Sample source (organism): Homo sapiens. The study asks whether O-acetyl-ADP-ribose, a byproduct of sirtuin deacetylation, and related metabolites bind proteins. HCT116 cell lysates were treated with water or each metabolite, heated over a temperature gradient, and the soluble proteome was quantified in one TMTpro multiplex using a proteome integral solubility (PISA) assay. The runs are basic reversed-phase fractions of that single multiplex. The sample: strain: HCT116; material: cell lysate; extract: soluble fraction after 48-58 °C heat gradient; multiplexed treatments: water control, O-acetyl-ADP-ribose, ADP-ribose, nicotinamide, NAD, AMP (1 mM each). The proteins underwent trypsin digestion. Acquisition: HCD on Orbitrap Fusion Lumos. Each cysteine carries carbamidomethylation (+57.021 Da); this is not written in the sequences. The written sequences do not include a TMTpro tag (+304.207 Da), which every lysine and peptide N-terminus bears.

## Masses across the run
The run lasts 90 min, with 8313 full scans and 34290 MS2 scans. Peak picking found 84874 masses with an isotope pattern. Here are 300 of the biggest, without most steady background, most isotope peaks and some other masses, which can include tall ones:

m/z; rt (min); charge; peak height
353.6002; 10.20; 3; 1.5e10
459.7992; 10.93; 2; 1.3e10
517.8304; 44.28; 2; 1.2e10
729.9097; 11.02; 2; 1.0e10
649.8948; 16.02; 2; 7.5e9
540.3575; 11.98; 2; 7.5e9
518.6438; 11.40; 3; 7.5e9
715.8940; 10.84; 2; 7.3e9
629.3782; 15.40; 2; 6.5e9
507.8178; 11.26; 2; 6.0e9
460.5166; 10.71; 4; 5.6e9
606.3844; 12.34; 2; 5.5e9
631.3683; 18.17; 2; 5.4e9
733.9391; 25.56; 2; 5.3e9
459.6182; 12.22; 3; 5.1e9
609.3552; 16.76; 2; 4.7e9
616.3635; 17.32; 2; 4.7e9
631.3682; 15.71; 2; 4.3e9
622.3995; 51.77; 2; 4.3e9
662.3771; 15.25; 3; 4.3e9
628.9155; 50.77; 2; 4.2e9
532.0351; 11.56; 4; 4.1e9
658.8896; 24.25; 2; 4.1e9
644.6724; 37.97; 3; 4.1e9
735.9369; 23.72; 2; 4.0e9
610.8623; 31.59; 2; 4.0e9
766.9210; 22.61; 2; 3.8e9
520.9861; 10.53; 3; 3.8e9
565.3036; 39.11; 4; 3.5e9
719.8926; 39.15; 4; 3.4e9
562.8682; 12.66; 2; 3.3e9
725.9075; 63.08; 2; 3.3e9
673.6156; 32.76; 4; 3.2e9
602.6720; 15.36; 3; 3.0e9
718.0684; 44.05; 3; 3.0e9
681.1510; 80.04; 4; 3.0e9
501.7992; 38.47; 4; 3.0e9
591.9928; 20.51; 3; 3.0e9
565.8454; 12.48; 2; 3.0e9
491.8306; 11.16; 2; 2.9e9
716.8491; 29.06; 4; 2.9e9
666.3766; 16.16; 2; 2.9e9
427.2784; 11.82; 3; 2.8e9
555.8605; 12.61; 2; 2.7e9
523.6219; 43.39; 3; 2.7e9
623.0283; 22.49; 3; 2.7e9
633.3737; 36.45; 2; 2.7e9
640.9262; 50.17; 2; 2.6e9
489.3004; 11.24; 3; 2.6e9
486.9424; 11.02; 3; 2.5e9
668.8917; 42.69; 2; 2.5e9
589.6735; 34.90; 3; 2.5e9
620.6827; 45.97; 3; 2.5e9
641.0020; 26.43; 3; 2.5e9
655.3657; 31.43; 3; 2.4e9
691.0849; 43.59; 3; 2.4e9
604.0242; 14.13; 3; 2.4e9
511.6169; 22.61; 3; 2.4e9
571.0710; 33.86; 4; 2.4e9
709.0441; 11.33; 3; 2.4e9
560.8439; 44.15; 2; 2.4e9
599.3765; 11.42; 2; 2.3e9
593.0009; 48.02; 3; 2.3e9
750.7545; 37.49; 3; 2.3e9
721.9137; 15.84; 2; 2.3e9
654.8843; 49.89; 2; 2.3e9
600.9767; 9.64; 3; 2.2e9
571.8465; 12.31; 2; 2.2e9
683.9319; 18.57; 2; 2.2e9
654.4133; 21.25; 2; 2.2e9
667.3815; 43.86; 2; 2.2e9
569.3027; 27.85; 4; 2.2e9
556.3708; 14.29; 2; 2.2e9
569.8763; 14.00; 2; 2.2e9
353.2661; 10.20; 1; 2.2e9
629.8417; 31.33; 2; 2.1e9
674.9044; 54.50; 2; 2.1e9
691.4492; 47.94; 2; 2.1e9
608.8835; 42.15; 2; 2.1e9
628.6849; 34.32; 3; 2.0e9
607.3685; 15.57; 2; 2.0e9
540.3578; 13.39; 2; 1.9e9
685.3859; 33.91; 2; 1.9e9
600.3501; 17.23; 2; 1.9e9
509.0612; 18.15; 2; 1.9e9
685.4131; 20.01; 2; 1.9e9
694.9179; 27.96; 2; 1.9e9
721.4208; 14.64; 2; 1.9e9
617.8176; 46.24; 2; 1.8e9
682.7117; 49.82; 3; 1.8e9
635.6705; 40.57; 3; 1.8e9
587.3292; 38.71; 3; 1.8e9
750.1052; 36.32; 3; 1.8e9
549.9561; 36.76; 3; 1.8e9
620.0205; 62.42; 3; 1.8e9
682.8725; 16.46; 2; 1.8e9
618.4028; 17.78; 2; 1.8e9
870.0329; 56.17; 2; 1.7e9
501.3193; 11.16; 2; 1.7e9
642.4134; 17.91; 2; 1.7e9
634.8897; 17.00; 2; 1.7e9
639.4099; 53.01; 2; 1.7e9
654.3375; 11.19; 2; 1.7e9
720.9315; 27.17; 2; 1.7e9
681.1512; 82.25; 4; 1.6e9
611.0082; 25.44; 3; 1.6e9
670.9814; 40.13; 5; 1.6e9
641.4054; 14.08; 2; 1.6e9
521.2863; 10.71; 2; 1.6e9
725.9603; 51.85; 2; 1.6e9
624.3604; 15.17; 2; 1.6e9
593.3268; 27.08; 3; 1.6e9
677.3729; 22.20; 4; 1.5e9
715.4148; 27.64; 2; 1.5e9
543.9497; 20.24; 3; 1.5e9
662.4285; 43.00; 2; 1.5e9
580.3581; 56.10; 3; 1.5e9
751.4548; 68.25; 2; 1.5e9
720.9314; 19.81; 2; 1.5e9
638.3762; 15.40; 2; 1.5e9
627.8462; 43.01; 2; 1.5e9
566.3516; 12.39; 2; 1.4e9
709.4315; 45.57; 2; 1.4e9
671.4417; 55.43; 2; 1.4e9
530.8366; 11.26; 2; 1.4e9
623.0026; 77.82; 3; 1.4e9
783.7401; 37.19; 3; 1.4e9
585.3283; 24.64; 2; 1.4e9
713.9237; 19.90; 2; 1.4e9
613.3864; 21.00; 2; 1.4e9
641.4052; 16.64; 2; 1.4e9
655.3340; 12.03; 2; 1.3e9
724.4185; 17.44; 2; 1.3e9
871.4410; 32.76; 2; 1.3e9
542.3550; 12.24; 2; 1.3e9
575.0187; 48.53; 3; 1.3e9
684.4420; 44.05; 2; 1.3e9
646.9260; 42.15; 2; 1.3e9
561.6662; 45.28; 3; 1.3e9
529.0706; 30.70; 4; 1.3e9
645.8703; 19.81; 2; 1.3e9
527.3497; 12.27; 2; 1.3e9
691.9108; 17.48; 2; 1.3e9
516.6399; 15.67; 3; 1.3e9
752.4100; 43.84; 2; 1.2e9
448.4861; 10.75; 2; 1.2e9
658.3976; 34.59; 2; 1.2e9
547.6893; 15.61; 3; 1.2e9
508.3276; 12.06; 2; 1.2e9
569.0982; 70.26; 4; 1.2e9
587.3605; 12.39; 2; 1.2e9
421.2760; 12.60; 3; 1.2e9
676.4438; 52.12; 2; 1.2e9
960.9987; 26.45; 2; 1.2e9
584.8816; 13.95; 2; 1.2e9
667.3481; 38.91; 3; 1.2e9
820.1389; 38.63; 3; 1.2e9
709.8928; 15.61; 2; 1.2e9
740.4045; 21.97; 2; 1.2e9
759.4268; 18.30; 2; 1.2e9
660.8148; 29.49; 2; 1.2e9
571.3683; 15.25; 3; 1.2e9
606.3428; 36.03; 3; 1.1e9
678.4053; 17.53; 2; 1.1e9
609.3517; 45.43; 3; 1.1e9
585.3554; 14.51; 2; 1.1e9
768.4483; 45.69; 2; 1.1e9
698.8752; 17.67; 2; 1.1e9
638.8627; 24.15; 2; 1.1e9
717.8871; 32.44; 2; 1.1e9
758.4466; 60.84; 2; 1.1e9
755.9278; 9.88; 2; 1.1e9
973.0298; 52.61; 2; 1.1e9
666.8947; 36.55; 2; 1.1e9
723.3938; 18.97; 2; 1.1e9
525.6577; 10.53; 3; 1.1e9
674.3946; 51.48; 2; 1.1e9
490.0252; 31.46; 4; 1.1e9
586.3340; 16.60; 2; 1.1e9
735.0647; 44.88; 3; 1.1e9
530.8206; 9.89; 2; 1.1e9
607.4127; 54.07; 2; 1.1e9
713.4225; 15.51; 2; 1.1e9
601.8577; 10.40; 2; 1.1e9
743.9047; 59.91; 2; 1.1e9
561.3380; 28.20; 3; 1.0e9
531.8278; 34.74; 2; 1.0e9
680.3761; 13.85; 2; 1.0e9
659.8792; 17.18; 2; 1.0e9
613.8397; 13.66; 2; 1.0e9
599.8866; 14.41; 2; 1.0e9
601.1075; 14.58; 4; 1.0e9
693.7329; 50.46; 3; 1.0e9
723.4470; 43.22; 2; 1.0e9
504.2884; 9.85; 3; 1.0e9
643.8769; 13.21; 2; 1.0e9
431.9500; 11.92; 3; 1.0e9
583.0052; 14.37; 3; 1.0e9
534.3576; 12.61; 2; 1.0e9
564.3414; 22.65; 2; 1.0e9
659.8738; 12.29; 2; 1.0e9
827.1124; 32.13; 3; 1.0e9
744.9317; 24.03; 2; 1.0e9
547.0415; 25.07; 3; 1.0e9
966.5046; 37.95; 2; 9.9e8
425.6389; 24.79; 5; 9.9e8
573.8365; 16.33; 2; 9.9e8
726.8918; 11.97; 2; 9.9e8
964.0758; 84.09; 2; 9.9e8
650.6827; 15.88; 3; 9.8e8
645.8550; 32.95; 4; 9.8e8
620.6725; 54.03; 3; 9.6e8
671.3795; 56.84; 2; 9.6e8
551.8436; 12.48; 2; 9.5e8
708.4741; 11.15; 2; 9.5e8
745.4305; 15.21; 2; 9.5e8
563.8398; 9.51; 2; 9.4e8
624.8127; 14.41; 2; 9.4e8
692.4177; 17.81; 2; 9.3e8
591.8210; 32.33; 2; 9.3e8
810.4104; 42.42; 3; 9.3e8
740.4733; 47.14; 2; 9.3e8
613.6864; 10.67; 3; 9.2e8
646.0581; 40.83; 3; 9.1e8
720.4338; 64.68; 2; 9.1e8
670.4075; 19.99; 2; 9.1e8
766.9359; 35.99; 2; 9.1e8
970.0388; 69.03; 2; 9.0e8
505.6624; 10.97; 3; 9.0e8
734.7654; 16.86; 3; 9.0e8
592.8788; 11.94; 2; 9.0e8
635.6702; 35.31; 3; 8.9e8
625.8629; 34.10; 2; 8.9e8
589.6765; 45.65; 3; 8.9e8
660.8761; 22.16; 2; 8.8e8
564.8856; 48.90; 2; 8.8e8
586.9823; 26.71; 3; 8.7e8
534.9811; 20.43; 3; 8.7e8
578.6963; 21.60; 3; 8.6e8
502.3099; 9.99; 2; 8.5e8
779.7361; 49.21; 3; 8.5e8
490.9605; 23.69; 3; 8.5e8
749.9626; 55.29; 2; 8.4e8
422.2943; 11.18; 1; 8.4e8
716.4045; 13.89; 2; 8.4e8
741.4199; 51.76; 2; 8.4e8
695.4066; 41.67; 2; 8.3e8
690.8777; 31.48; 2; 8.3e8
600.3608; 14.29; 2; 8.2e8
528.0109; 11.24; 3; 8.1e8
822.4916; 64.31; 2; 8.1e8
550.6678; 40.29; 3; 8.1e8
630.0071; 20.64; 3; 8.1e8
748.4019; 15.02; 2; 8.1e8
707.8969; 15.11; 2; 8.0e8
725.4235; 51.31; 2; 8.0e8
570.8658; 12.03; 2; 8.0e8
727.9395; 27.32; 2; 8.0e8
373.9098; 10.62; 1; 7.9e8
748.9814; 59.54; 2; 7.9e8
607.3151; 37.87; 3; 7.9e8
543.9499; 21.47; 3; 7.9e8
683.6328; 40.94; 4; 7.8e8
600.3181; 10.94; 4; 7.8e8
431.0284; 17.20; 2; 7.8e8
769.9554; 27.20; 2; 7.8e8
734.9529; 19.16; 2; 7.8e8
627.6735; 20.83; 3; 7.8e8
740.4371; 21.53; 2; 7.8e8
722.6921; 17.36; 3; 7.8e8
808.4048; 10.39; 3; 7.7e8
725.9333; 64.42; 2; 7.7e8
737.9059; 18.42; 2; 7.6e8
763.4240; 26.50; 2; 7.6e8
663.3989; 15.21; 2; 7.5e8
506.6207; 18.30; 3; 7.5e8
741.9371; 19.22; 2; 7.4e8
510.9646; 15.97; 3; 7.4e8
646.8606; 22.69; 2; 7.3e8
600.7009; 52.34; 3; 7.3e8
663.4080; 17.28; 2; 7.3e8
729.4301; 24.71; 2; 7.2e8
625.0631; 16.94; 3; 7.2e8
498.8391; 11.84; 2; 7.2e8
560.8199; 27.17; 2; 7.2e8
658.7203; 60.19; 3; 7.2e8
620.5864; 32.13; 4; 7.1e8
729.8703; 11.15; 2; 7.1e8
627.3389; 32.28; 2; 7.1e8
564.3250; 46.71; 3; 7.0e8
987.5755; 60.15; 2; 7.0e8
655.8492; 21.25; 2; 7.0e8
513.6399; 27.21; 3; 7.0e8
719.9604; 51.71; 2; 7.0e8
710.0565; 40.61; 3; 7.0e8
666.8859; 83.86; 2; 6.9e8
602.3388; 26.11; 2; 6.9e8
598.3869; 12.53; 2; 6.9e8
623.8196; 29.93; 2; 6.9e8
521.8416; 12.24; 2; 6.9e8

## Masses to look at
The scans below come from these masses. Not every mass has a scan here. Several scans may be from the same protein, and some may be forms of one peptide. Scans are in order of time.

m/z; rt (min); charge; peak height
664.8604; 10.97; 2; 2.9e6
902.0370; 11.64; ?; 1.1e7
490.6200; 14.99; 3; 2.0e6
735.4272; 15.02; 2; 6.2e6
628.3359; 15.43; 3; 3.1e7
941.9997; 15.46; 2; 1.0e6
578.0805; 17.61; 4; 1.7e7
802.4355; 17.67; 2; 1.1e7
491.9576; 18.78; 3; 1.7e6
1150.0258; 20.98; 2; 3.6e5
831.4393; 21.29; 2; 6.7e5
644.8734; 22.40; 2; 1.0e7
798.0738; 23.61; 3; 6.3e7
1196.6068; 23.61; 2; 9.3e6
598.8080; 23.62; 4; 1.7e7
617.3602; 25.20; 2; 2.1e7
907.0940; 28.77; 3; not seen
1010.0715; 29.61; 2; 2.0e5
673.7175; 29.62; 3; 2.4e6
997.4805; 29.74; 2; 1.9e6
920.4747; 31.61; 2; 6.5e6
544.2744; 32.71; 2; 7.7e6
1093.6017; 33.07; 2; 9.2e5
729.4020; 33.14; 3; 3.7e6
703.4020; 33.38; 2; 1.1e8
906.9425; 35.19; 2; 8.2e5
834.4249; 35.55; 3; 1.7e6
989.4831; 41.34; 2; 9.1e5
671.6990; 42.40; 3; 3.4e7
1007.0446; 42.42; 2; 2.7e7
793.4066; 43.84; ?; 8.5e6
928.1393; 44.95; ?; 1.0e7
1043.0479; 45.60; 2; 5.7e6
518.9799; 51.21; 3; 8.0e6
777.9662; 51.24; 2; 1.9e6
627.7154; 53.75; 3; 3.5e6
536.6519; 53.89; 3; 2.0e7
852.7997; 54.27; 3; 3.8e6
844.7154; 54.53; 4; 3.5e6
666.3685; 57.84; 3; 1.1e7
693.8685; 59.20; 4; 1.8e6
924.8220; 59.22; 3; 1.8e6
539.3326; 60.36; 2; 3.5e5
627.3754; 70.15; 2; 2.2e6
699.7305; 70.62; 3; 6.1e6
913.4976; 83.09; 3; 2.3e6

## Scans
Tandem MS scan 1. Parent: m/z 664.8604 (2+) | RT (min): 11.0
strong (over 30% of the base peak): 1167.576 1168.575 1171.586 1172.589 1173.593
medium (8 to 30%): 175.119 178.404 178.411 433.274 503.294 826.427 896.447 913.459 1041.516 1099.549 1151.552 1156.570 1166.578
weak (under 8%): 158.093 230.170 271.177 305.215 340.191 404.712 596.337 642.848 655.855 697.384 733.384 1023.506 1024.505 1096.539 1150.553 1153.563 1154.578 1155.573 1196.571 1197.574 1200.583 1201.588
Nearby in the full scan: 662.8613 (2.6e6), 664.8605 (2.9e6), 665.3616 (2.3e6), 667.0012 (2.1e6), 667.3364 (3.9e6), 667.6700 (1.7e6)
Best match: QYTESQLR
Est. probability: 0.99
From: TP53-binding protein 1 (TP53BP1, Q12888)
Explained peaks:
158.093 → y(1)-NH3
175.119 → y(1)
271.177 → y(2)-NH3
305.215 → intact tag
433.274 → b(1)
503.294 → y(4)
596.337 → b(2)
655.855 → prec-H2O++
697.384 → b(3)
733.384 → y(6)
826.427 → b(4)
896.447 → y(7)
913.459 → b(5)
1023.506 → b(6)-H2O
1041.516 → b(6)

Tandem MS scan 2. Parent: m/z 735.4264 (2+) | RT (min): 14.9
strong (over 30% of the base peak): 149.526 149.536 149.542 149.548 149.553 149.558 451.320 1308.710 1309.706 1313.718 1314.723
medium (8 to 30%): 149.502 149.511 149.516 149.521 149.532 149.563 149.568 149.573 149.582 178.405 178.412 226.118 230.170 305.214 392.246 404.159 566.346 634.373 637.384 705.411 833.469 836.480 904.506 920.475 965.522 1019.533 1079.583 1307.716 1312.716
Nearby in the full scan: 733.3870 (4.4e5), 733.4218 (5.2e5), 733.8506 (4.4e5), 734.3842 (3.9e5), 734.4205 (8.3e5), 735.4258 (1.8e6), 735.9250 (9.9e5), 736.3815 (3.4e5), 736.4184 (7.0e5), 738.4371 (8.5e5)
Best match: SLEAQADK
Est. probability: 0.99
From: Tropomyosin beta chain (TPM2, P07951)
Explained peaks:
305.214 → intact tag
392.246 → b(1)
451.320 → y(1)
566.346 → y(2)
634.373 → b(3)
637.384 → y(3)
705.411 → b(4)
833.469 → b(5)
836.480 → y(5)
904.506 → b(6)
965.522 → y(6)
1019.533 → b(7)

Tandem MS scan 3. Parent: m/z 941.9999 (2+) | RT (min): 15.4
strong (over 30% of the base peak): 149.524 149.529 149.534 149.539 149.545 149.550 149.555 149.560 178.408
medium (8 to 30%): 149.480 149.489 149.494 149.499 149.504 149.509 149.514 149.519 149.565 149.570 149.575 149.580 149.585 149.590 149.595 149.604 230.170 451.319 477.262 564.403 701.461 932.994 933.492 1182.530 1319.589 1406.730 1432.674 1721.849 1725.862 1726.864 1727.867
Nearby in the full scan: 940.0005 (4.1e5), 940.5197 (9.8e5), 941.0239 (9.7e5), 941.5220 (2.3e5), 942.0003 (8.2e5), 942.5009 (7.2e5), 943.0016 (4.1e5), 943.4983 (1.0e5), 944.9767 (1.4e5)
Best match: GDGNSGFNEHLK
Est. probability: 0.90
From: TP53-binding protein 1 (TP53BP1, Q12888)
Explained peaks:
451.319 → y(1)
477.262 → b(2)
564.403 → y(2)
701.461 → y(3)
932.994 → prec-H2O++
933.492 → prec-NH3++
1182.530 → b(9)
1319.589 → b(10)
1406.730 → y(10)
1432.674 → b(11)

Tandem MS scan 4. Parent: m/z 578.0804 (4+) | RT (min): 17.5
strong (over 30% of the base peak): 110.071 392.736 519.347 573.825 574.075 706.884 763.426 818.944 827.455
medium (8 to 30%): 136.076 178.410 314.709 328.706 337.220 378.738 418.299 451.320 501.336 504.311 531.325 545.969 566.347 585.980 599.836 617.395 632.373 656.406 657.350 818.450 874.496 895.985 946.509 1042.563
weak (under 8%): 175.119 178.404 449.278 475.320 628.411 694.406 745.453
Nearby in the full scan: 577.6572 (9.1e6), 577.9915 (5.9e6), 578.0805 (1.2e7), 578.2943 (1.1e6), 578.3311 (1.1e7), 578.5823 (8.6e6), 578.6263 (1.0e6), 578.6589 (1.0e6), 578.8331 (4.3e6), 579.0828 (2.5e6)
Best match: ITHQIVDRPGQQTSVIGR
Est. probability: 0.99
From: Pescadillo homolog (PES1, O00541)
Explained peaks:
110.071 → imm(H)
175.119 → y(1)
328.706 → b(3)++
392.736 → b(4)++
418.299 → b(1)
449.278 → b(5)++
501.336 → b(2)-H2O
519.347 → b(2)
531.325 → y(5)
573.825 → prec-NH3++++
574.075 → prec-NH3++++ isotope
599.836 → y(11)++
628.411 → a(3)
632.373 → y(6)
656.406 → b(3)
657.350 → y(12)++
706.884 → y(13)++
763.426 → y(14)++
818.450 → y(15)-H2O++
818.944 → y(15)-NH3++
827.455 → y(15)++
895.985 → y(16)++
946.509 → y(17)++
1042.563 → y(10)

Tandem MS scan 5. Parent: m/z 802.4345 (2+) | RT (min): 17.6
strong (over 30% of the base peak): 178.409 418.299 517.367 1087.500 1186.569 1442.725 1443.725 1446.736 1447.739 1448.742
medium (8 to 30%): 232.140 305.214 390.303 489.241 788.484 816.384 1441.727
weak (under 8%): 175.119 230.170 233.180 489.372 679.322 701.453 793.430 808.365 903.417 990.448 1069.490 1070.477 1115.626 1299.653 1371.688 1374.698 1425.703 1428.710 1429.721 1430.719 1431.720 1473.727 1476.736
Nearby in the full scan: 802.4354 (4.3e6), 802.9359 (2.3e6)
Best match: IVPSSPTEQEGR
Est. probability: 0.99
From: TP53-binding protein 1 (TP53BP1, Q12888)
Explained peaks:
175.119 → y(1)
232.140 → y(2)
305.214 → intact tag
390.303 → a(1)
418.299 → b(1)
489.241 → y(4)
489.372 → a(2)
517.367 → b(2)
701.453 → b(4)
788.484 → b(5)
793.430 → prec-H2O++
816.384 → y(7)
903.417 → y(8)
990.448 → y(9)
1069.490 → y(10)-H2O
1070.477 → y(10)-NH3
1087.500 → y(10)
1115.626 → b(8)
1186.569 → y(11)

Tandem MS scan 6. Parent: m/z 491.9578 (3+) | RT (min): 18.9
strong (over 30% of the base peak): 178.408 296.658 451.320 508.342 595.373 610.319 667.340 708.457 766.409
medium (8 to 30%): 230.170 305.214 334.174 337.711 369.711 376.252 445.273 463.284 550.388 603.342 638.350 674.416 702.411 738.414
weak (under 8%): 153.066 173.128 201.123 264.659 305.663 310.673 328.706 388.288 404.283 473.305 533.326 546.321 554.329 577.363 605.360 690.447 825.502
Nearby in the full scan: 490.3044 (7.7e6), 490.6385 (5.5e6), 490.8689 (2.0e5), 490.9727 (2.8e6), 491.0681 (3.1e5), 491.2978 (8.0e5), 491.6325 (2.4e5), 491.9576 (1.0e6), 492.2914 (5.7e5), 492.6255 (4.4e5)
Best match: ASM(ox)GVLSGK
Est. probability: 0.99
From: TP53-binding protein 1 (TP53BP1, Q12888)
Explained peaks:
173.128 → int LS-CO
201.123 → int LS
305.214 → intact tag
376.252 → b(1)
445.273 → b(2)-H2O
451.320 → y(1)
463.284 → b(2)
508.342 → y(2)
546.321 → b(3)-CH4SO
577.363 → y(3)-H2O
595.373 → y(3)
603.342 → b(4)-CH4SO
610.319 → b(3)
667.340 → b(4)
690.447 → y(4)-H2O
702.411 → b(5)-CH4SO
708.457 → y(4)
738.414 → a(5)
766.409 → b(5)

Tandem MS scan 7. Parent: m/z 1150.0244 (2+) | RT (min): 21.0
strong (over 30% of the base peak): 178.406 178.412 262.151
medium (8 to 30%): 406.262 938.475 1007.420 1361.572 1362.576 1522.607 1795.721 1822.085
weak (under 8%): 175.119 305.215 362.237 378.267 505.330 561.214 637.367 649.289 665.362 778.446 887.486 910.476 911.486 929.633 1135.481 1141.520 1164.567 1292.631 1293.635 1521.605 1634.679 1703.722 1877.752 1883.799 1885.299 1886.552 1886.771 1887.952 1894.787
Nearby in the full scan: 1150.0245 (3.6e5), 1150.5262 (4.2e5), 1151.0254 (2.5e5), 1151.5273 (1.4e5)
Best match: TVCLCPEQPTCSNADSR
Est. probability: 0.99
From: UPF0488 protein C8orf33 (C8orf33, Q9H7E9)
Explained peaks:
175.119 → y(1)
262.151 → y(2)
305.215 → intact tag
378.267 → a(1)
406.262 → b(1)
505.330 → b(2)
637.367 → a(3)
649.289 → y(6)
665.362 → b(3)
778.446 → b(4)
910.476 → a(5)
938.475 → b(5)
1007.420 → y(9)
1135.481 → y(10)
1141.520 → prec-NH3++
1164.567 → b(7)
1292.631 → b(8)
1293.635 → b(8) isotope
1361.572 → y(12)
1362.576 → y(12) isotope
1521.605 → y(13)
1522.607 → y(13) isotope
1634.679 → y(14)

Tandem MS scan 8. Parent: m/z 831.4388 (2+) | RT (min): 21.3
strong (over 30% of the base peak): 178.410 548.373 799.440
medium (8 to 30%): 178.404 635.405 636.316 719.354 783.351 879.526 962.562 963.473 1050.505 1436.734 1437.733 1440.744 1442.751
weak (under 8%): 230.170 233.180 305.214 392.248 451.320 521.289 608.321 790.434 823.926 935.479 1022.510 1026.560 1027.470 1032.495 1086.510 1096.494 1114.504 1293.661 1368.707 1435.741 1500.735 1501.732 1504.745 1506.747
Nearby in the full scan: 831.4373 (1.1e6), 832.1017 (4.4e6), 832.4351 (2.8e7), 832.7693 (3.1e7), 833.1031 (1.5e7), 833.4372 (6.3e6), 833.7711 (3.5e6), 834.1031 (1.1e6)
Best match: SEDM(ox)PFSPK
Est. probability: 0.99
From: TP53-binding protein 1 (TP53BP1, Q12888)
Explained peaks:
305.214 → intact tag
392.248 → b(1)
451.320 → y(1)
521.289 → b(2)
548.373 → y(2)
608.321 → a(3)
635.405 → y(3)
636.316 → b(3)
719.354 → b(4)-CH4SO
783.351 → b(4)
799.440 → prec-CH4SO++
879.526 → y(5)
962.562 → y(6)-CH4SO
963.473 → b(6)-CH4SO
1026.560 → y(6)
1027.470 → b(6)
1050.505 → b(7)-CH4SO
1086.510 → a(7)
1096.494 → b(7)-H2O
1114.504 → b(7)

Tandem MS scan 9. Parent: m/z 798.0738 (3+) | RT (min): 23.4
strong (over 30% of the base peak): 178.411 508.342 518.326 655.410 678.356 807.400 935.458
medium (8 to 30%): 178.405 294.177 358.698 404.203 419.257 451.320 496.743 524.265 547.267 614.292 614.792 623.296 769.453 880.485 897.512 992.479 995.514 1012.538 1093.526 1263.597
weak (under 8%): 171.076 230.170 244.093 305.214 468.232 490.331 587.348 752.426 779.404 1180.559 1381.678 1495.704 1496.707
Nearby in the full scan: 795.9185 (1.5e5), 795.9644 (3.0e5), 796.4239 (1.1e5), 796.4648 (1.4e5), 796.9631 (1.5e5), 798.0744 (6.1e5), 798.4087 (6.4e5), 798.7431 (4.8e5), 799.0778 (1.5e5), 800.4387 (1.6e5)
Best match: NVCEQGTSTVDQNFGK
Est. probability: 0.99
From: TP53-binding protein 1 (TP53BP1, Q12888)
Explained peaks:
244.093 → int DQ
305.214 → intact tag
419.257 → b(1)
451.320 → y(1)
490.331 → a(2)
508.342 → y(2)
518.326 → b(2)
655.410 → y(3)
678.356 → b(3)
752.426 → y(4)-NH3
769.453 → y(4)
779.404 → a(4)
807.400 → b(4)
880.485 → y(5)-NH3
897.512 → y(5)
935.458 → b(5)
992.479 → b(6)
995.514 → y(6)-NH3
1012.538 → y(6)
1093.526 → b(7)
1180.559 → b(8)
1263.597 → b(9)-H2O
1495.704 → b(11)
1496.707 → b(11) isotope

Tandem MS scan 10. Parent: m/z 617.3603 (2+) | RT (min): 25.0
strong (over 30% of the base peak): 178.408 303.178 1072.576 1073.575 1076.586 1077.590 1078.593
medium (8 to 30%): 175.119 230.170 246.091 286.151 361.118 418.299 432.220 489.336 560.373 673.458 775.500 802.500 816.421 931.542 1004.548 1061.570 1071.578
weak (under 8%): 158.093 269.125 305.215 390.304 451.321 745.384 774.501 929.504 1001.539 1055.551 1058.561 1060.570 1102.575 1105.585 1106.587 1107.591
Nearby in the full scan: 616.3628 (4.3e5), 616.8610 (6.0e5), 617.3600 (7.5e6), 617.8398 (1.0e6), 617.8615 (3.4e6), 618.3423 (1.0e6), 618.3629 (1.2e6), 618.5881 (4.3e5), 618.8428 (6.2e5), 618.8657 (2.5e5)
Best match: LAALEEQR
Est. probability: 0.99
From: Pescadillo homolog (PES1, O00541)
Explained peaks:
158.093 → y(1)-NH3
175.119 → y(1)
286.151 → y(2)-NH3
303.178 → y(2)
305.215 → intact tag
390.304 → a(1)
418.299 → b(1)
432.220 → y(3)
489.336 → b(2)
560.373 → b(3)
673.458 → b(4)
745.384 → y(6)
774.501 → a(5)
802.500 → b(5)
816.421 → y(7)
931.542 → b(6)

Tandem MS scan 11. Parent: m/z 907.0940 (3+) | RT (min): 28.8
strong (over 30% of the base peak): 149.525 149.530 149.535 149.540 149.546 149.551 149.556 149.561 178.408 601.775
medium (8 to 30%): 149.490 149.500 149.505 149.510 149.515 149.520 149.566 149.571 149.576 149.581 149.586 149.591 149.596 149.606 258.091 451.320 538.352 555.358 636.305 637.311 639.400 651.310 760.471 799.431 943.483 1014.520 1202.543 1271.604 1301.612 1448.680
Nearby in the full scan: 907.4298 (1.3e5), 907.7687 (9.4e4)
Best match: LHGEGCEDVFPCAGSCTSK
Est. probability: 0.99
From: Inositol polyphosphate-4-phosphatase type I A (INPP4A, Q96PE3)
Explained peaks:
451.320 → y(1)
538.352 → y(2)
555.358 → b(2)
601.775 → b(8)++
636.305 → y(9)++
639.400 → y(3)
651.310 → b(9)++
799.431 → y(4)
943.483 → y(6)
1014.520 → y(7)
1202.543 → b(8)
1271.604 → y(9)
1301.612 → b(9)
1448.680 → b(10)

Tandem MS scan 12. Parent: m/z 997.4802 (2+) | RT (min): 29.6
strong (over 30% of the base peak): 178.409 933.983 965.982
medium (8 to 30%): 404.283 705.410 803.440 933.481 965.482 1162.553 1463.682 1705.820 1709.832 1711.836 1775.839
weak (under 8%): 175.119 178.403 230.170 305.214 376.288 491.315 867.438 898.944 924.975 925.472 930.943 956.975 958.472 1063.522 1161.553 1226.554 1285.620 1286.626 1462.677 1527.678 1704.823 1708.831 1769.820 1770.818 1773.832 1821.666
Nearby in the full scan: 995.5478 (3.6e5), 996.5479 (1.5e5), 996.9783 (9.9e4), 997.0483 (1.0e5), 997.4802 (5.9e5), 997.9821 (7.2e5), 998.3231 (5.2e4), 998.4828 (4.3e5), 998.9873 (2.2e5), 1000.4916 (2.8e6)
Best match: VSVDNEDSYM(ox)LVM(ox)R
Est. probability: 0.90
From: Phosphatidylinositol 5-phosphate 4-kinase type-2 gamma (PIP4K2C, Q8TBX8)
Explained peaks:
175.119 → y(1)
305.214 → intact tag
376.288 → a(1)
404.283 → b(1)
491.315 → b(2)
705.410 → b(4)
867.438 → y(7)-CH4SO
965.482 → prec-CH4SO++
1063.522 → b(7)

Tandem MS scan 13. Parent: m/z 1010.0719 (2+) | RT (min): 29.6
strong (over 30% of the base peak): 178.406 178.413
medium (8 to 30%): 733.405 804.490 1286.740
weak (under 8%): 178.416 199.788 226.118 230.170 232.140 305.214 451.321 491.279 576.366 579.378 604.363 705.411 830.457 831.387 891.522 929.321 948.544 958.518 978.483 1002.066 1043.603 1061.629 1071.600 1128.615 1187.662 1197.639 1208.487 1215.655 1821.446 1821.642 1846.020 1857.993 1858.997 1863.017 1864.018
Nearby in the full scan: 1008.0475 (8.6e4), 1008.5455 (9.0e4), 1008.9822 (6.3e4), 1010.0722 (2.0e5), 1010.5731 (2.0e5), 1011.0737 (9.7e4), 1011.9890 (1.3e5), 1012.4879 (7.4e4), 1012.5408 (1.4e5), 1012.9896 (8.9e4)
Best match: GELEPQLGSPQQK
Est. probability: 0.99
From: von Willebrand factor A domain-containing protein 8 (VWA8, A3KMH1)
Explained peaks:
305.214 → intact tag
451.321 → y(1)
491.279 → b(2)
576.366 → a(3)
579.378 → y(2)
604.363 → b(3)
705.411 → a(4)
733.405 → b(4)
804.490 → y(4)
830.457 → b(5)
891.522 → y(5)
948.544 → y(6)
958.518 → b(6)
1043.603 → a(7)
1061.629 → y(7)
1071.600 → b(7)
1128.615 → b(8)
1187.662 → a(9)
1197.639 → b(9)-H2O
1215.655 → b(9)
1286.740 → y(9)

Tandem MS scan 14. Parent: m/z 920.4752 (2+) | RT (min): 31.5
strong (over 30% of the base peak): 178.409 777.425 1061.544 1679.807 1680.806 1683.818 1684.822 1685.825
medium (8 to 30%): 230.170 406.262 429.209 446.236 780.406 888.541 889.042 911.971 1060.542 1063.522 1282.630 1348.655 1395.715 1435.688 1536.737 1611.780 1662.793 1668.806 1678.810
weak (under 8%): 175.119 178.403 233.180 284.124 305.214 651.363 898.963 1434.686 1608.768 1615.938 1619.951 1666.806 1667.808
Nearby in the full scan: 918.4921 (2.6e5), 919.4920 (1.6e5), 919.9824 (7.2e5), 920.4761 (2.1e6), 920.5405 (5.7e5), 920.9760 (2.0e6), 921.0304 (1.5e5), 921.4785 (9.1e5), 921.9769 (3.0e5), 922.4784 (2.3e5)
Best match: TSGTEPADFALPSSR
Est. probability: 0.90
From: TP53-binding protein 1 (TP53BP1, Q12888)
Explained peaks:
175.119 → y(1)
284.124 → int PAD
305.214 → intact tag
406.262 → b(1)
429.209 → y(4)-NH3
446.236 → y(4)
651.363 → b(4)
777.425 → y(7)
780.406 → b(5)
1060.542 → y(10)
1063.522 → b(8)
1434.686 → y(14)

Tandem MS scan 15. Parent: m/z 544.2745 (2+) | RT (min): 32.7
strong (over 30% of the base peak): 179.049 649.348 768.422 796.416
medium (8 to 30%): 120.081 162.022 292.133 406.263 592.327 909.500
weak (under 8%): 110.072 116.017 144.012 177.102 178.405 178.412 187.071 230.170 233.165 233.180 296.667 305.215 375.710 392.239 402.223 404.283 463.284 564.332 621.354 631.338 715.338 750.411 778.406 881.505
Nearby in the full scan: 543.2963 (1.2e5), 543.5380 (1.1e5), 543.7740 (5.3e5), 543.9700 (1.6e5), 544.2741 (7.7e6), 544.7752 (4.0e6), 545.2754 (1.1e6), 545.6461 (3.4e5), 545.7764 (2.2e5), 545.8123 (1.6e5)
Best match: TGEGFLC
Est. probability: 0.99
From: GTPase HRas (HRAS, P01112) (or a close relative)
Explained peaks:
120.081 → imm(F)
179.049 → y(1)
187.071 → int GE
292.133 → y(2)
305.215 → intact tag
406.263 → b(1)
463.284 → b(2)
564.332 → a(3)
592.327 → b(3)
621.354 → a(4)
631.338 → b(4)-H2O
649.348 → b(4)
768.422 → a(5)
778.406 → b(5)-H2O
796.416 → b(5)
881.505 → a(6)
909.500 → b(6)

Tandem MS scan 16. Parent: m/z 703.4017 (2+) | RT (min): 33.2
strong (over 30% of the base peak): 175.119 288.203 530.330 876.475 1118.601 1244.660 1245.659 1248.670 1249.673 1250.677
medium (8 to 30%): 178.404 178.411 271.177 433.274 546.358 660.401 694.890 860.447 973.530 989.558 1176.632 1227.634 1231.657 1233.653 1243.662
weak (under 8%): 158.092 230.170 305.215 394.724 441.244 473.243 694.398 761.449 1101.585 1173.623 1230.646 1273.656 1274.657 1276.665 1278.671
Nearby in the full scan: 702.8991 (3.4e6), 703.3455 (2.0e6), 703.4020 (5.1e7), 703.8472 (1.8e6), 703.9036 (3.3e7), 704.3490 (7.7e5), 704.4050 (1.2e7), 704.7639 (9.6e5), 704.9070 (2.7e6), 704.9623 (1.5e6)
Best match: QLNTDLELR
Est. probability: 0.99
From: Early endosome antigen 1 (EEA1, Q15075)
Explained peaks:
158.092 → y(1)-NH3
175.119 → y(1)
271.177 → y(2)-NH3
288.203 → y(2)
305.215 → intact tag
433.274 → b(1)
530.330 → y(4)
546.358 → b(2)
660.401 → b(3)
694.398 → prec-H2O++
694.890 → prec-NH3++
761.449 → b(4)
860.447 → y(7)
876.475 → b(5)
973.530 → y(8)
989.558 → b(6)
1101.585 → b(7)-NH3
1118.601 → b(7)

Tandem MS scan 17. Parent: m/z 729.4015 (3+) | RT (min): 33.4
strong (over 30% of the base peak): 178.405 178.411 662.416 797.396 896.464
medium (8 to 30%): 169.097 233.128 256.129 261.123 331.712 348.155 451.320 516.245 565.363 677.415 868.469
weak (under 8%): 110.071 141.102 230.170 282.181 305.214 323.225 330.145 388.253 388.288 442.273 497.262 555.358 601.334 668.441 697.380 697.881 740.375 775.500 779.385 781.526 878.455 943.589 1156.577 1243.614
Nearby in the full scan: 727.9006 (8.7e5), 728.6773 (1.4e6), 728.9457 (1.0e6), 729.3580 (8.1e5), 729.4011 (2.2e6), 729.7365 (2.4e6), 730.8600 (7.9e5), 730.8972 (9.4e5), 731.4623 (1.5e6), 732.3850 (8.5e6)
Best match: SSSSSGVPYSPAIPNK
Est. probability: 0.99
From: Exocyst complex component 7 (EXOC7, Q9UPT5)
Explained peaks:
141.102 → int PA-CO
169.097 → int PA
233.128 → int PY-CO
256.129 → int SPA
261.123 → int PY
282.181 → int PAI
305.214 → intact tag
330.145 → int PYS-H2O
331.712 → y(3)++
348.155 → int PYS
388.253 → y(4)++
451.320 → y(1)
516.245 → int PYSPA
565.363 → y(2)
662.416 → y(3)
740.375 → b(5)
775.500 → y(4)
779.385 → b(6)-H2O
797.396 → b(6)
868.469 → a(7)
878.455 → b(7)-H2O
896.464 → b(7)
943.589 → y(6)
1156.577 → b(9)
1243.614 → b(10)

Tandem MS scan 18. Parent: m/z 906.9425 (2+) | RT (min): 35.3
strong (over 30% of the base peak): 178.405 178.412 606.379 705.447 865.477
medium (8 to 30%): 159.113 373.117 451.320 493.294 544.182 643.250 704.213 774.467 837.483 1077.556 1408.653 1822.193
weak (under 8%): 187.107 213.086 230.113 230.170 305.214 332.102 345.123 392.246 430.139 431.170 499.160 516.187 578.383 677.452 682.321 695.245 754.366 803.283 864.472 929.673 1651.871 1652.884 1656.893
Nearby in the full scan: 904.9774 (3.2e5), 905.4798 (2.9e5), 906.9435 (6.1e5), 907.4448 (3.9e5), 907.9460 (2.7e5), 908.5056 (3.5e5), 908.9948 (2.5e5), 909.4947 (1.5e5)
Best match: STLVCPDCGNVSVT
Est. probability: 0.99
From: Ubiquitin carboxyl-terminal hydrolase 11 (USP11, P51784)
Explained peaks:
159.113 → int VS-CO
187.107 → int VS
213.086 → int PD
305.214 → intact tag
332.102 → int CGN
373.117 → int CPD
392.246 → b(1)
430.139 → int PDCG
431.170 → int CGNV
493.294 → b(2)
544.182 → int PDCGN
578.383 → a(3)
606.379 → b(3)
643.250 → int PDCGNV
677.452 → a(4)
705.447 → b(4)
837.483 → a(5)
865.477 → b(5)
1077.556 → b(7)
1408.653 → b(10)

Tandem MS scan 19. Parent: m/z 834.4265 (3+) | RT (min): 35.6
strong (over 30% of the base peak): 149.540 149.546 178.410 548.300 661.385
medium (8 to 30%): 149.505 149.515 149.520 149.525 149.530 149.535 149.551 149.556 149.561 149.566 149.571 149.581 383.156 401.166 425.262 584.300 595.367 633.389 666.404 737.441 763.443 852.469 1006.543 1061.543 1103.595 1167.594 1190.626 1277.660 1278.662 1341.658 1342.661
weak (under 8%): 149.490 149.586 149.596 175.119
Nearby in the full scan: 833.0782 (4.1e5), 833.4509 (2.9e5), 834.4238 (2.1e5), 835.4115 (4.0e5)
Best match: ENIPSTDVSSPAM(ox)DAAGIHLR
Est. probability: 0.99
From: Protein aurora borealis (BORA, Q6PGQ7)
Explained peaks:
175.119 → y(1)
401.166 → int PSTD
425.262 → y(3)
548.300 → b(2)
584.300 → y(11)++
595.367 → y(5)
633.389 → a(3)
661.385 → b(3)
666.404 → y(6)
737.441 → y(7)
852.469 → y(8)
1006.543 → y(10)-CH4SO
1061.543 → b(7)
1103.595 → y(11)-CH4SO
1167.594 → y(11)
1190.626 → y(12)-CH4SO
1277.660 → y(13)-CH4SO
1278.662 → y(13)-CH4SO isotope
1341.658 → y(13)
1342.661 → y(13) isotope

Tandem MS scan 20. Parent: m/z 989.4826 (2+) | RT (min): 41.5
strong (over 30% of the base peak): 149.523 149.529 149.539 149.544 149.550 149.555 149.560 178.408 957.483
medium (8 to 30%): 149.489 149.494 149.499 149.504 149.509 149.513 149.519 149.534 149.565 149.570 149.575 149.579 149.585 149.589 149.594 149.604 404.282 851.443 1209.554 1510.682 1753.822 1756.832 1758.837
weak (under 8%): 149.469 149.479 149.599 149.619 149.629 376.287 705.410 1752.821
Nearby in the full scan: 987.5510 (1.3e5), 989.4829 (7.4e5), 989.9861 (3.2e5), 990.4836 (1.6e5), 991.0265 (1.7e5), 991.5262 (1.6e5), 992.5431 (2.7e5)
Best match: VSVDNEDSYMLVM(ox)R
Est. probability: 0.40
Close rivals: VSVDNEDSYM(ox)LVMR, probability 0.20
Localization is not certain.
From: Phosphatidylinositol 5-phosphate 4-kinase type-2 gamma (PIP4K2C, Q8TBX8), if the peptide is right
Explained peaks (first sequence):
376.287 → a(1)
404.282 → b(1)
705.410 → b(4)
851.443 → y(7)-CH4SO
957.483 → prec-CH4SO++
1209.554 → y(10)-CH4SO
1510.682 → y(13)-CH4SO

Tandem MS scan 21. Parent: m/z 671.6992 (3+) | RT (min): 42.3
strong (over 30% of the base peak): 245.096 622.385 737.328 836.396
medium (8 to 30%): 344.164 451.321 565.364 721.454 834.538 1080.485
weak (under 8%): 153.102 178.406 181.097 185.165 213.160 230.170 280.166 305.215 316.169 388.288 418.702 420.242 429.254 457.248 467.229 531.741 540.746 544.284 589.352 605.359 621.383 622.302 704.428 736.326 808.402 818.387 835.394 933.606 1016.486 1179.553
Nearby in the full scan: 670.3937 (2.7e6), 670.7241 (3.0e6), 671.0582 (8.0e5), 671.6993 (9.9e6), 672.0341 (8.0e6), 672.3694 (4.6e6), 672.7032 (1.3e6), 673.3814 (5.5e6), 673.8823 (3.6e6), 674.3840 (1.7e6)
Best match: DSDDVPM(ox)VLVGNK
Est. probability: 0.99
From: GTPase HRas (HRAS, P01112) (or a close relative)
Explained peaks:
185.165 → int VL-CO
213.160 → int VL
245.096 → int PM(ox)
305.215 → intact tag
344.164 → int VPM(ox)
420.242 → b(1)
451.321 → y(1)
457.248 → int PM(ox)VL
565.364 → y(2)
589.352 → y(8)++
605.359 → y(3)-NH3
622.302 → b(3)
622.385 → y(3)
704.428 → y(4)-NH3
721.454 → y(4)
737.328 → b(4)
808.402 → a(5)
818.387 → b(5)-H2O
834.538 → y(5)
836.396 → b(5)
933.606 → y(6)
1016.486 → b(7)-CH4SO
1080.485 → b(7)
1179.553 → b(8)

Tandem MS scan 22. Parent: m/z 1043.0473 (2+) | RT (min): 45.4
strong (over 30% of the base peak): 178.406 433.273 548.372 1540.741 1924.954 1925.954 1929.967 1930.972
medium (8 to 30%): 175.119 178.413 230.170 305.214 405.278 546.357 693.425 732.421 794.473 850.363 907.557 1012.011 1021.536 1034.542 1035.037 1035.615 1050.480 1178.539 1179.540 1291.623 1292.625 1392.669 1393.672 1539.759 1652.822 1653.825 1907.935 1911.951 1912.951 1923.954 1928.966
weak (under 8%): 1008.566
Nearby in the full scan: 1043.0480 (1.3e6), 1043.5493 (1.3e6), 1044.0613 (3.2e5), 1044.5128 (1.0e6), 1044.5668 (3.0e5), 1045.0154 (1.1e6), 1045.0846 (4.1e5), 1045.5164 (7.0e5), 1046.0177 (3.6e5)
Best match: QLFTLQTVNSNGTSDR
Est. probability: 0.99
From: Ubiquitin carboxyl-terminal hydrolase 11 (USP11, P51784)
Explained peaks:
175.119 → y(1)
305.214 → intact tag
405.278 → a(1)
433.273 → b(1)
546.357 → b(2)
693.425 → b(3)
794.473 → b(4)
850.363 → y(8)
907.557 → b(5)
1034.542 → prec-NH3++
1035.037 → prec-NH3++ isotope
1035.615 → b(6)
1050.480 → y(10)
1178.539 → y(11)
1291.623 → y(12)
1392.669 → y(13)
1393.672 → y(13) isotope
1652.822 → y(15)
1653.825 → y(15) isotope

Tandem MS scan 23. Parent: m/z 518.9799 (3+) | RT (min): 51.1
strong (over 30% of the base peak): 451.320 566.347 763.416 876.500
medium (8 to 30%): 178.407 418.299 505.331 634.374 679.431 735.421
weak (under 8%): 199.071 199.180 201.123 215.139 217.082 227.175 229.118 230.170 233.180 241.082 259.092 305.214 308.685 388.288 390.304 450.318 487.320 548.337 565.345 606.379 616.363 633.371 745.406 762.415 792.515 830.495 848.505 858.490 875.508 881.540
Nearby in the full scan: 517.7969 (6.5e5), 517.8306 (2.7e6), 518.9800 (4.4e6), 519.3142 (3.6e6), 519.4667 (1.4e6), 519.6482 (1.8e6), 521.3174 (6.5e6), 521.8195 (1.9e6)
Best match: LSEELLDK
Est. probability: 0.99
From: Cytochrome P450 20A1 (CYP20A1, Q6UW02)
Explained peaks:
199.071 → int SE-H2O
199.180 → int LL-CO
201.123 → int LD-CO
217.082 → int SE
227.175 → int LL
229.118 → int LD
241.082 → int EE-H2O
259.092 → int EE
305.214 → intact tag
390.304 → a(1)
418.299 → b(1)
451.320 → y(1)
487.320 → b(2)-H2O
505.331 → b(2)
548.337 → y(2)-H2O
566.347 → y(2)
606.379 → a(3)
616.363 → b(3)-H2O
634.374 → b(3)
679.431 → y(3)
735.421 → a(4)
745.406 → b(4)-H2O
763.416 → b(4)
792.515 → y(4)
848.505 → a(5)
858.490 → b(5)-H2O
876.500 → b(5)

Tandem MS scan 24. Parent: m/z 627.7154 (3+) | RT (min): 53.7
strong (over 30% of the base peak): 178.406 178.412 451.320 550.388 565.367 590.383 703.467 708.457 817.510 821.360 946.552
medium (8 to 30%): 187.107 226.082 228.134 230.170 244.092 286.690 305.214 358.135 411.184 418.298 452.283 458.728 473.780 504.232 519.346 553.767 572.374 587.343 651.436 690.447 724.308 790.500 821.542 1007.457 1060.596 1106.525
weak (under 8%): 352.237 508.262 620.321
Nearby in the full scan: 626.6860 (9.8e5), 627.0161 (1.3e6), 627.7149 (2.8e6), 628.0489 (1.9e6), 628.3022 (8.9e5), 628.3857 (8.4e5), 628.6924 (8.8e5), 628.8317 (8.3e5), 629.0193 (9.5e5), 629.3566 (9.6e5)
Best match: ITALNENLGTVK
Est. probability: 0.99
From: Early endosome antigen 1 (EEA1, Q15075)
Explained peaks:
226.082 → int NE-H2O
228.134 → int LN
244.092 → int NE
305.214 → intact tag
358.135 → int NEN
418.298 → b(1)
451.320 → y(1)
519.346 → b(2)
550.388 → y(2)
572.374 → b(3)-H2O
590.383 → b(3)
651.436 → y(3)
690.447 → y(4)-H2O
703.467 → b(4)
708.457 → y(4)
817.510 → b(5)
821.542 → y(5)
946.552 → b(6)
1060.596 → b(7)

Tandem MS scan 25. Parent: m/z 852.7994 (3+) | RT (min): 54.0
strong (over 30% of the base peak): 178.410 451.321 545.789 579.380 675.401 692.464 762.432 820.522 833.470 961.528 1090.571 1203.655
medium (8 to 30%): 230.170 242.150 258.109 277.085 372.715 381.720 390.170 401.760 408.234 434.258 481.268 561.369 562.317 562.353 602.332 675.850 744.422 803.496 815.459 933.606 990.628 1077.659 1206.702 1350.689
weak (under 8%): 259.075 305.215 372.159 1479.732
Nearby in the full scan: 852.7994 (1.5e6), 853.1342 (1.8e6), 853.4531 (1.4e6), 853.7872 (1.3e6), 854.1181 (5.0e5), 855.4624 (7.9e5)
Best match: EQLSAQELM(ox)ESGLQIQK
Est. probability: 0.99
From: TP53-binding protein 1 (TP53BP1, Q12888)
Explained peaks:
242.150 → int QL
258.109 → int QE
259.075 → int M(ox)E-H2O
277.085 → int M(ox)E
305.215 → intact tag
372.159 → int ELM(ox)-H2O
390.170 → int ELM(ox)
434.258 → b(1)
451.321 → y(1)
561.369 → y(2)-H2O
562.317 → b(2)
562.353 → y(2)-NH3
579.380 → y(2)
675.401 → b(3)
692.464 → y(3)
744.422 → b(4)-H2O
762.432 → b(4)
803.496 → y(4)-NH3
815.459 → b(5)-H2O
820.522 → y(4)
833.470 → b(5)
933.606 → y(5)
961.528 → b(6)
990.628 → y(6)
1077.659 → y(7)
1090.571 → b(7)
1203.655 → b(8)
1206.702 → y(8)
1350.689 → b(9)
1479.732 → b(10)

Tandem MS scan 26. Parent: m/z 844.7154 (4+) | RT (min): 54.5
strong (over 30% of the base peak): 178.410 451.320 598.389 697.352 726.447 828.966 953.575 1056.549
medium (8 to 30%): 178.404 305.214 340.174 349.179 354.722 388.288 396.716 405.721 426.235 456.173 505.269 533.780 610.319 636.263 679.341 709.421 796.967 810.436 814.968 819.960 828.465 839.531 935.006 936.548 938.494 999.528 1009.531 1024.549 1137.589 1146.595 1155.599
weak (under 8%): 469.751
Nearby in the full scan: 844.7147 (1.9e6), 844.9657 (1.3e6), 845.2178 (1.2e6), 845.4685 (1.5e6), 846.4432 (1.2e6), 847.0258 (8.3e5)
Best match: GTM(ox)SLQAGASKPDENPTINLQFK
Est. probability: 0.99
From: AP-3 complex subunit mu-2 (AP3M2, P53677)
Explained peaks:
305.214 → intact tag
426.235 → int NPTI
451.320 → y(1)
456.173 → int PDEN
598.389 → y(2)
610.319 → b(3)
679.341 → b(4)-H2O
697.352 → b(4)
709.421 → y(3)-NH3
726.447 → y(3)
810.436 → b(5)
819.960 → b(11)-H2O++
828.966 → b(11)++
839.531 → y(4)
935.006 → b(13)++
936.548 → y(5)-NH3
938.494 → b(6)
953.575 → y(5)
999.528 → b(14)++
1009.531 → b(7)
1056.549 → b(15)++
1137.589 → b(9)
1146.595 → b(17)-H2O++
1155.599 → b(17)++

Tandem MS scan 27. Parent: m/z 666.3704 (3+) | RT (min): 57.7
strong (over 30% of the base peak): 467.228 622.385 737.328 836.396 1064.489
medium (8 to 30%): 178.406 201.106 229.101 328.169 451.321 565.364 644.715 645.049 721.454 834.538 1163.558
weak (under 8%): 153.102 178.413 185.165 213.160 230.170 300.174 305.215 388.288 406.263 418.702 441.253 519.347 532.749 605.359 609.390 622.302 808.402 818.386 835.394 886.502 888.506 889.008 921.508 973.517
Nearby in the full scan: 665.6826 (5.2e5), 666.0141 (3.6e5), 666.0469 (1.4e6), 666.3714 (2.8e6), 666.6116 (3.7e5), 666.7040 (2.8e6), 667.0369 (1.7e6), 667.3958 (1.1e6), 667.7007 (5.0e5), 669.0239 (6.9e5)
Compared with scan 21, this peptide measures about 15.99 Da lighter. The peaks in common include scan 21's b(3), b(4), b(5), y(1), y(2), y(3), y(4) and y(5). Shifted by that mass: scan 21's b(7) to 1064.489, b(8) to 1163.558.
Best match: DSDDVPMVLVGNK
Est. probability: 0.99
From: GTPase HRas (HRAS, P01112) (or a close relative)
Explained peaks:
185.165 → int VL-CO
201.106 → int PM-CO
213.160 → int VL
229.101 → int PM
305.215 → intact tag
328.169 → int VPM
441.253 → int PMVL
451.321 → y(1)
565.364 → y(2)
605.359 → y(3)-NH3
622.302 → b(3)
622.385 → y(3)
721.454 → y(4)
737.328 → b(4)
808.402 → a(5)
818.386 → b(5)-H2O
834.538 → y(5)
836.396 → b(5)
1064.489 → b(7)
1163.558 → b(8)

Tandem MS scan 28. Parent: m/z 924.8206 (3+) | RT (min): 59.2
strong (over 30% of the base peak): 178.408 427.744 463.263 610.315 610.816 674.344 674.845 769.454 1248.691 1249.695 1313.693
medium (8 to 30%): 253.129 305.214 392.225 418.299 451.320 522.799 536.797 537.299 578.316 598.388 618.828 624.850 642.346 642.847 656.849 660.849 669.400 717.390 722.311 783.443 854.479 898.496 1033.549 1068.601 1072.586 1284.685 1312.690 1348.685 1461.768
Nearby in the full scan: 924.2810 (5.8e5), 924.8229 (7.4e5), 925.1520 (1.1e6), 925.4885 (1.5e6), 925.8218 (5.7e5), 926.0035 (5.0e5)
Best match: LNHNAAFM(ox)QIPM(ox)GLEGNFK
Est. probability: 0.99
From: Elongation factor G, mitochondrial (GFM1, Q96RP9)
Explained peaks:
305.214 → intact tag
392.225 → b(4)++
418.299 → b(1)
427.744 → b(5)++
451.320 → y(1)
463.263 → b(6)++
536.797 → b(7)++
537.299 → b(7)++ isotope
598.388 → y(2)
610.315 → b(8)++
610.816 → b(8)++ isotope
624.850 → y(9)-CH4SO++
656.849 → y(9)++
669.400 → b(3)
674.344 → b(9)++
674.845 → b(9)++ isotope
769.454 → y(4)
783.443 → b(4)
854.479 → b(5)
898.496 → y(5)
1068.601 → y(7)
1072.586 → b(7)
1248.691 → y(9)-CH4SO
1249.695 → y(9)-CH4SO isotope
1312.690 → y(9)
1313.693 → y(9) isotope

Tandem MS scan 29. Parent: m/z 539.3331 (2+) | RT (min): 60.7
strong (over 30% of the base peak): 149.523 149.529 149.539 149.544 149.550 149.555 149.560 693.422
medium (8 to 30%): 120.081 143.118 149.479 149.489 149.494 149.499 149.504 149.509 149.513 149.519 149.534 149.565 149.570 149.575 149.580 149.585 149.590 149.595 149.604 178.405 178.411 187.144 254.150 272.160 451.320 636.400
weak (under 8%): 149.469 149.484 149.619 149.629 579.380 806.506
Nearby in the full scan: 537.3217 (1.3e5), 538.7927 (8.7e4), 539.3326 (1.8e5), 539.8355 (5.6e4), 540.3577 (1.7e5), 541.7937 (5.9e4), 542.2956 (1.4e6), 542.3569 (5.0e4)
Best match: no peptide assigned

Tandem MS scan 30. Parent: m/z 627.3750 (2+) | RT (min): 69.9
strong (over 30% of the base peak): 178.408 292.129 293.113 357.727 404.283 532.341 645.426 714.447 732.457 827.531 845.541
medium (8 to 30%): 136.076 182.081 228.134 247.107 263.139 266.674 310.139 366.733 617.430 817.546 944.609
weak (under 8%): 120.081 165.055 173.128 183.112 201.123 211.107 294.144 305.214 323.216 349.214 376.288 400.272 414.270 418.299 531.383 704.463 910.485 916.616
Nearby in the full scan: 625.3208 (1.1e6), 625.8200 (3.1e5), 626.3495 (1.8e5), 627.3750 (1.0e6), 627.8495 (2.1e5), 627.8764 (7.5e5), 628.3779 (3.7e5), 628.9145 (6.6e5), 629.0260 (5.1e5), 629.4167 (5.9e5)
Best match: VQISLVQY
Est. probability: 0.99
From: Collagen alpha-1(XII) chain (COL12A1, Q99715)
Explained peaks:
136.076 → imm(Y)
173.128 → int IS-CO
182.081 → y(1)
183.112 → int IS-H2O
201.123 → int IS
228.134 → int VQ
292.129 → y(2)-H2O
293.113 → y(2)-NH3
305.214 → intact tag
310.139 → y(2)
376.288 → a(1)
404.283 → b(1)
532.341 → b(2)
617.430 → a(3)
645.426 → b(3)
704.463 → a(4)
714.447 → b(4)-H2O
732.457 → b(4)
817.546 → a(5)
827.531 → b(5)-H2O
845.541 → b(5)
916.616 → a(6)
944.609 → b(6)

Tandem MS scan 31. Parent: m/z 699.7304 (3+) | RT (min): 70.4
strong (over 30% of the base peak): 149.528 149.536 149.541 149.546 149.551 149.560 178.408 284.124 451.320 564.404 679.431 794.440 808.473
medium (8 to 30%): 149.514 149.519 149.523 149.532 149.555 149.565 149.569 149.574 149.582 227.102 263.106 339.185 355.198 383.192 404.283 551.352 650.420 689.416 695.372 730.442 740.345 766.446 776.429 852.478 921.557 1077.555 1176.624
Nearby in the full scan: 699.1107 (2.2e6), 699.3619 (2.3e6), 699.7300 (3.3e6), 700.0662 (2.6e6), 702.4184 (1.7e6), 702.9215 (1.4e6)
Best match: VM(ox)GSVPEGVLEDIK
Est. probability: 0.99
From: Actin-related protein 10 (ACTR10, Q9NZ32)
Explained peaks:
284.124 → int PEG
383.192 → int VPEG
404.283 → b(1)
451.320 → y(1)
564.404 → y(2)
679.431 → y(3)
695.372 → b(4)
730.442 → b(5)-CH4SO
766.446 → a(5)
776.429 → b(5)-H2O
794.440 → b(5)
808.473 → y(4)
921.557 → y(5)
1077.555 → b(8)
1176.624 → b(9)

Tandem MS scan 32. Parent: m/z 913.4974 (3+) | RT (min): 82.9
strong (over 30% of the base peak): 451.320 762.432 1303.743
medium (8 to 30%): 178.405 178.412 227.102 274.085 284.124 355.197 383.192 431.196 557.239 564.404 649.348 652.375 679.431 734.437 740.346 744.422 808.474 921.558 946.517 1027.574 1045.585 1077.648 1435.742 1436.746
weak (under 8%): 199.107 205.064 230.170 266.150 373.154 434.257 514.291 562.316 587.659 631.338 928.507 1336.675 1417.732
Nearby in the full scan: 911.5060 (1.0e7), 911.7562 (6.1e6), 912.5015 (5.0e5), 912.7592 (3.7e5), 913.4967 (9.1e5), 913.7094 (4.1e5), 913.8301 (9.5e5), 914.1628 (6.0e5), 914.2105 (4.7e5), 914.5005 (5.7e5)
Relative to scan 31, this peptide measures about 641.30 Da heavier. Shared peaks include scan 31's y(1), y(2), y(3), y(4) and y(5). Shifted by that mass: that scan's b(1) to 1045.585 (b(7) here), b(4) to 1336.675 (b(10) here), b(5) to 1435.742 (b(11) here).
Best match: EQSLPSVM(ox)GSVPEGVLEDIK
Est. probability: 0.99
From: Actin-related protein 10 (ACTR10, Q9NZ32)
Explained peaks:
199.107 → int PE-CO
205.064 → int M(ox)G
227.102 → int PE
284.124 → int PEG
383.192 → int VPEG
431.196 → int PSVM(ox)
434.257 → b(1)
451.320 → y(1)
562.316 → b(2)
564.404 → y(2)
631.338 → b(3)-H2O
649.348 → b(3)
652.375 → y(9)++
679.431 → y(3)
734.437 → a(4)
744.422 → b(4)-H2O
762.432 → b(4)
808.474 → y(4)
921.558 → y(5)
928.507 → b(6)-H2O
946.517 → b(6)
1027.574 → b(7)-H2O
1045.585 → b(7)
1077.648 → y(7)
1303.743 → y(9)
1336.675 → b(10)
1417.732 → b(11)-H2O
1435.742 → b(11)
1436.746 → b(11) isotope

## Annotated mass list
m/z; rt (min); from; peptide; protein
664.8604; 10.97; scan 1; QYTESQLR; TP53BP1
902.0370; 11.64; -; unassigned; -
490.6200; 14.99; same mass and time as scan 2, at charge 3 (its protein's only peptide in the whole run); SLEAQADK; TPM2 (rests on one peptide)
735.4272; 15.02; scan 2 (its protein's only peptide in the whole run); SLEAQADK; TPM2 (rests on one peptide)
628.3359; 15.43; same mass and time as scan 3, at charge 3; GDGNSGFNEHLK; TP53BP1
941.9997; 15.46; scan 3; GDGNSGFNEHLK; TP53BP1
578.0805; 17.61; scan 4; ITHQIVDRPGQQTSVIGR; PES1
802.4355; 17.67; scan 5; IVPSSPTEQEGR; TP53BP1
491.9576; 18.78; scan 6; ASM(ox)GVLSGK; TP53BP1
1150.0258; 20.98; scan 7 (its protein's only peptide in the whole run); TVCLCPEQPTCSNADSR; C8orf33 (rests on one peptide)
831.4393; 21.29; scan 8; SEDM(ox)PFSPK; TP53BP1
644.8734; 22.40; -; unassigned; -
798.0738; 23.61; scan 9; NVCEQGTSTVDQNFGK; TP53BP1
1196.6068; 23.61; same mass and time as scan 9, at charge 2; NVCEQGTSTVDQNFGK; TP53BP1
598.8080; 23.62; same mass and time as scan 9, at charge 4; NVCEQGTSTVDQNFGK; TP53BP1
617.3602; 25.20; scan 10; LAALEEQR; PES1
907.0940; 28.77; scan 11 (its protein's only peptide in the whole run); LHGEGCEDVFPCAGSCTSK; INPP4A (rests on one peptide)
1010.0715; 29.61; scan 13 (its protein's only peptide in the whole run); GELEPQLGSPQQK; VWA8 (rests on one peptide)
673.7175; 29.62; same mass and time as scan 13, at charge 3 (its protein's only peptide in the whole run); GELEPQLGSPQQK; VWA8 (rests on one peptide)
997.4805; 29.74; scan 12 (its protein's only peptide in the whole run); VSVDNEDSYM(ox)LVM(ox)R; PIP4K2C (rests on one peptide)
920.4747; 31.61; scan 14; TSGTEPADFALPSSR; TP53BP1
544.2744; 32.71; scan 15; TGEGFLC; HRAS (or a close relative)
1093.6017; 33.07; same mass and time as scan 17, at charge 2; SSSSSGVPYSPAIPNK; EXOC7
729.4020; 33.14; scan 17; SSSSSGVPYSPAIPNK; EXOC7
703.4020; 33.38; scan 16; QLNTDLELR; EEA1
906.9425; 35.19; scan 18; STLVCPDCGNVSVT; USP11
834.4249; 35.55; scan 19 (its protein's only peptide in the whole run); ENIPSTDVSSPAM(ox)DAAGIHLR; BORA (rests on one peptide)
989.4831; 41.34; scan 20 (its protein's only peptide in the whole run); VSVDNEDSYMLVM(ox)R (only a guess); PIP4K2C, if the peptide is right (rests on one peptide)
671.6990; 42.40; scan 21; DSDDVPM(ox)VLVGNK; HRAS (or a close relative)
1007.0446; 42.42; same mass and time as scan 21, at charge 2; DSDDVPM(ox)VLVGNK; HRAS (or a close relative)
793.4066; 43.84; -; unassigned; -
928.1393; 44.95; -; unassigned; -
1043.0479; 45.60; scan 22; QLFTLQTVNSNGTSDR; USP11
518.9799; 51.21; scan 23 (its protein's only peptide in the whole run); LSEELLDK; CYP20A1 (rests on one peptide)
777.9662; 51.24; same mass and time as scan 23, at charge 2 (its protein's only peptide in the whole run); LSEELLDK; CYP20A1 (rests on one peptide)
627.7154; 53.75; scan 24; ITALNENLGTVK; EEA1
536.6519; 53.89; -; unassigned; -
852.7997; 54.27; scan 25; EQLSAQELM(ox)ESGLQIQK; TP53BP1
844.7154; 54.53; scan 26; GTM(ox)SLQAGASKPDENPTINLQFK; AP3M2
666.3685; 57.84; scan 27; DSDDVPMVLVGNK; HRAS (or a close relative)
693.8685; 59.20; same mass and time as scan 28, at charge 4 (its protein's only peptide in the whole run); LNHNAAFM(ox)QIPM(ox)GLEGNFK; GFM1 (rests on one peptide)
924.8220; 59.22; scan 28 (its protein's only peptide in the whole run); LNHNAAFM(ox)QIPM(ox)GLEGNFK; GFM1 (rests on one peptide)
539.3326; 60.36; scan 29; unassigned; -
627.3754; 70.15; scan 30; VQISLVQY; COL12A1
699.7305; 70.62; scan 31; VM(ox)GSVPEGVLEDIK; ACTR10
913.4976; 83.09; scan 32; EQSLPSVM(ox)GSVPEGVLEDIK; ACTR10

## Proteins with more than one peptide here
- Scans 1, 3, 5, 6, 8, 9, 14 and 25: 8 peptides of TP53-binding protein 1 (TP53BP1, Q12888). These scans cover residues 74-85, 259-267, 277-293, 376-387, 1176-1191, 1341-1355, 1659-1667 and 1774-1781 of its 1972 residues.
- Scans 4 and 10: 2 peptides of Pescadillo homolog (PES1, O00541). These scans cover residues 373-390 and 496-503 of its 588 residues.
- Scans 15, 21 and 27: 2 peptides of GTPase HRas (HRAS, P01112). These scans cover residues 74-80 and 105-117 of its 189 residues. Each could also come from a close relative.
- Scans 16 and 24: 2 peptides of Early endosome antigen 1 (EEA1, Q15075). These scans cover residues 758-766 and 1243-1254 of its 1411 residues.
- Scans 18 and 22: 2 peptides of Ubiquitin carboxyl-terminal hydrolase 11 (USP11, P51784). These scans cover residues 464-477 and 715-730 of its 963 residues.
- Scans 31 and 32: 2 peptides of Actin-related protein 10 (ACTR10, Q9NZ32). These scans cover residues 192-211 of its 417 residues.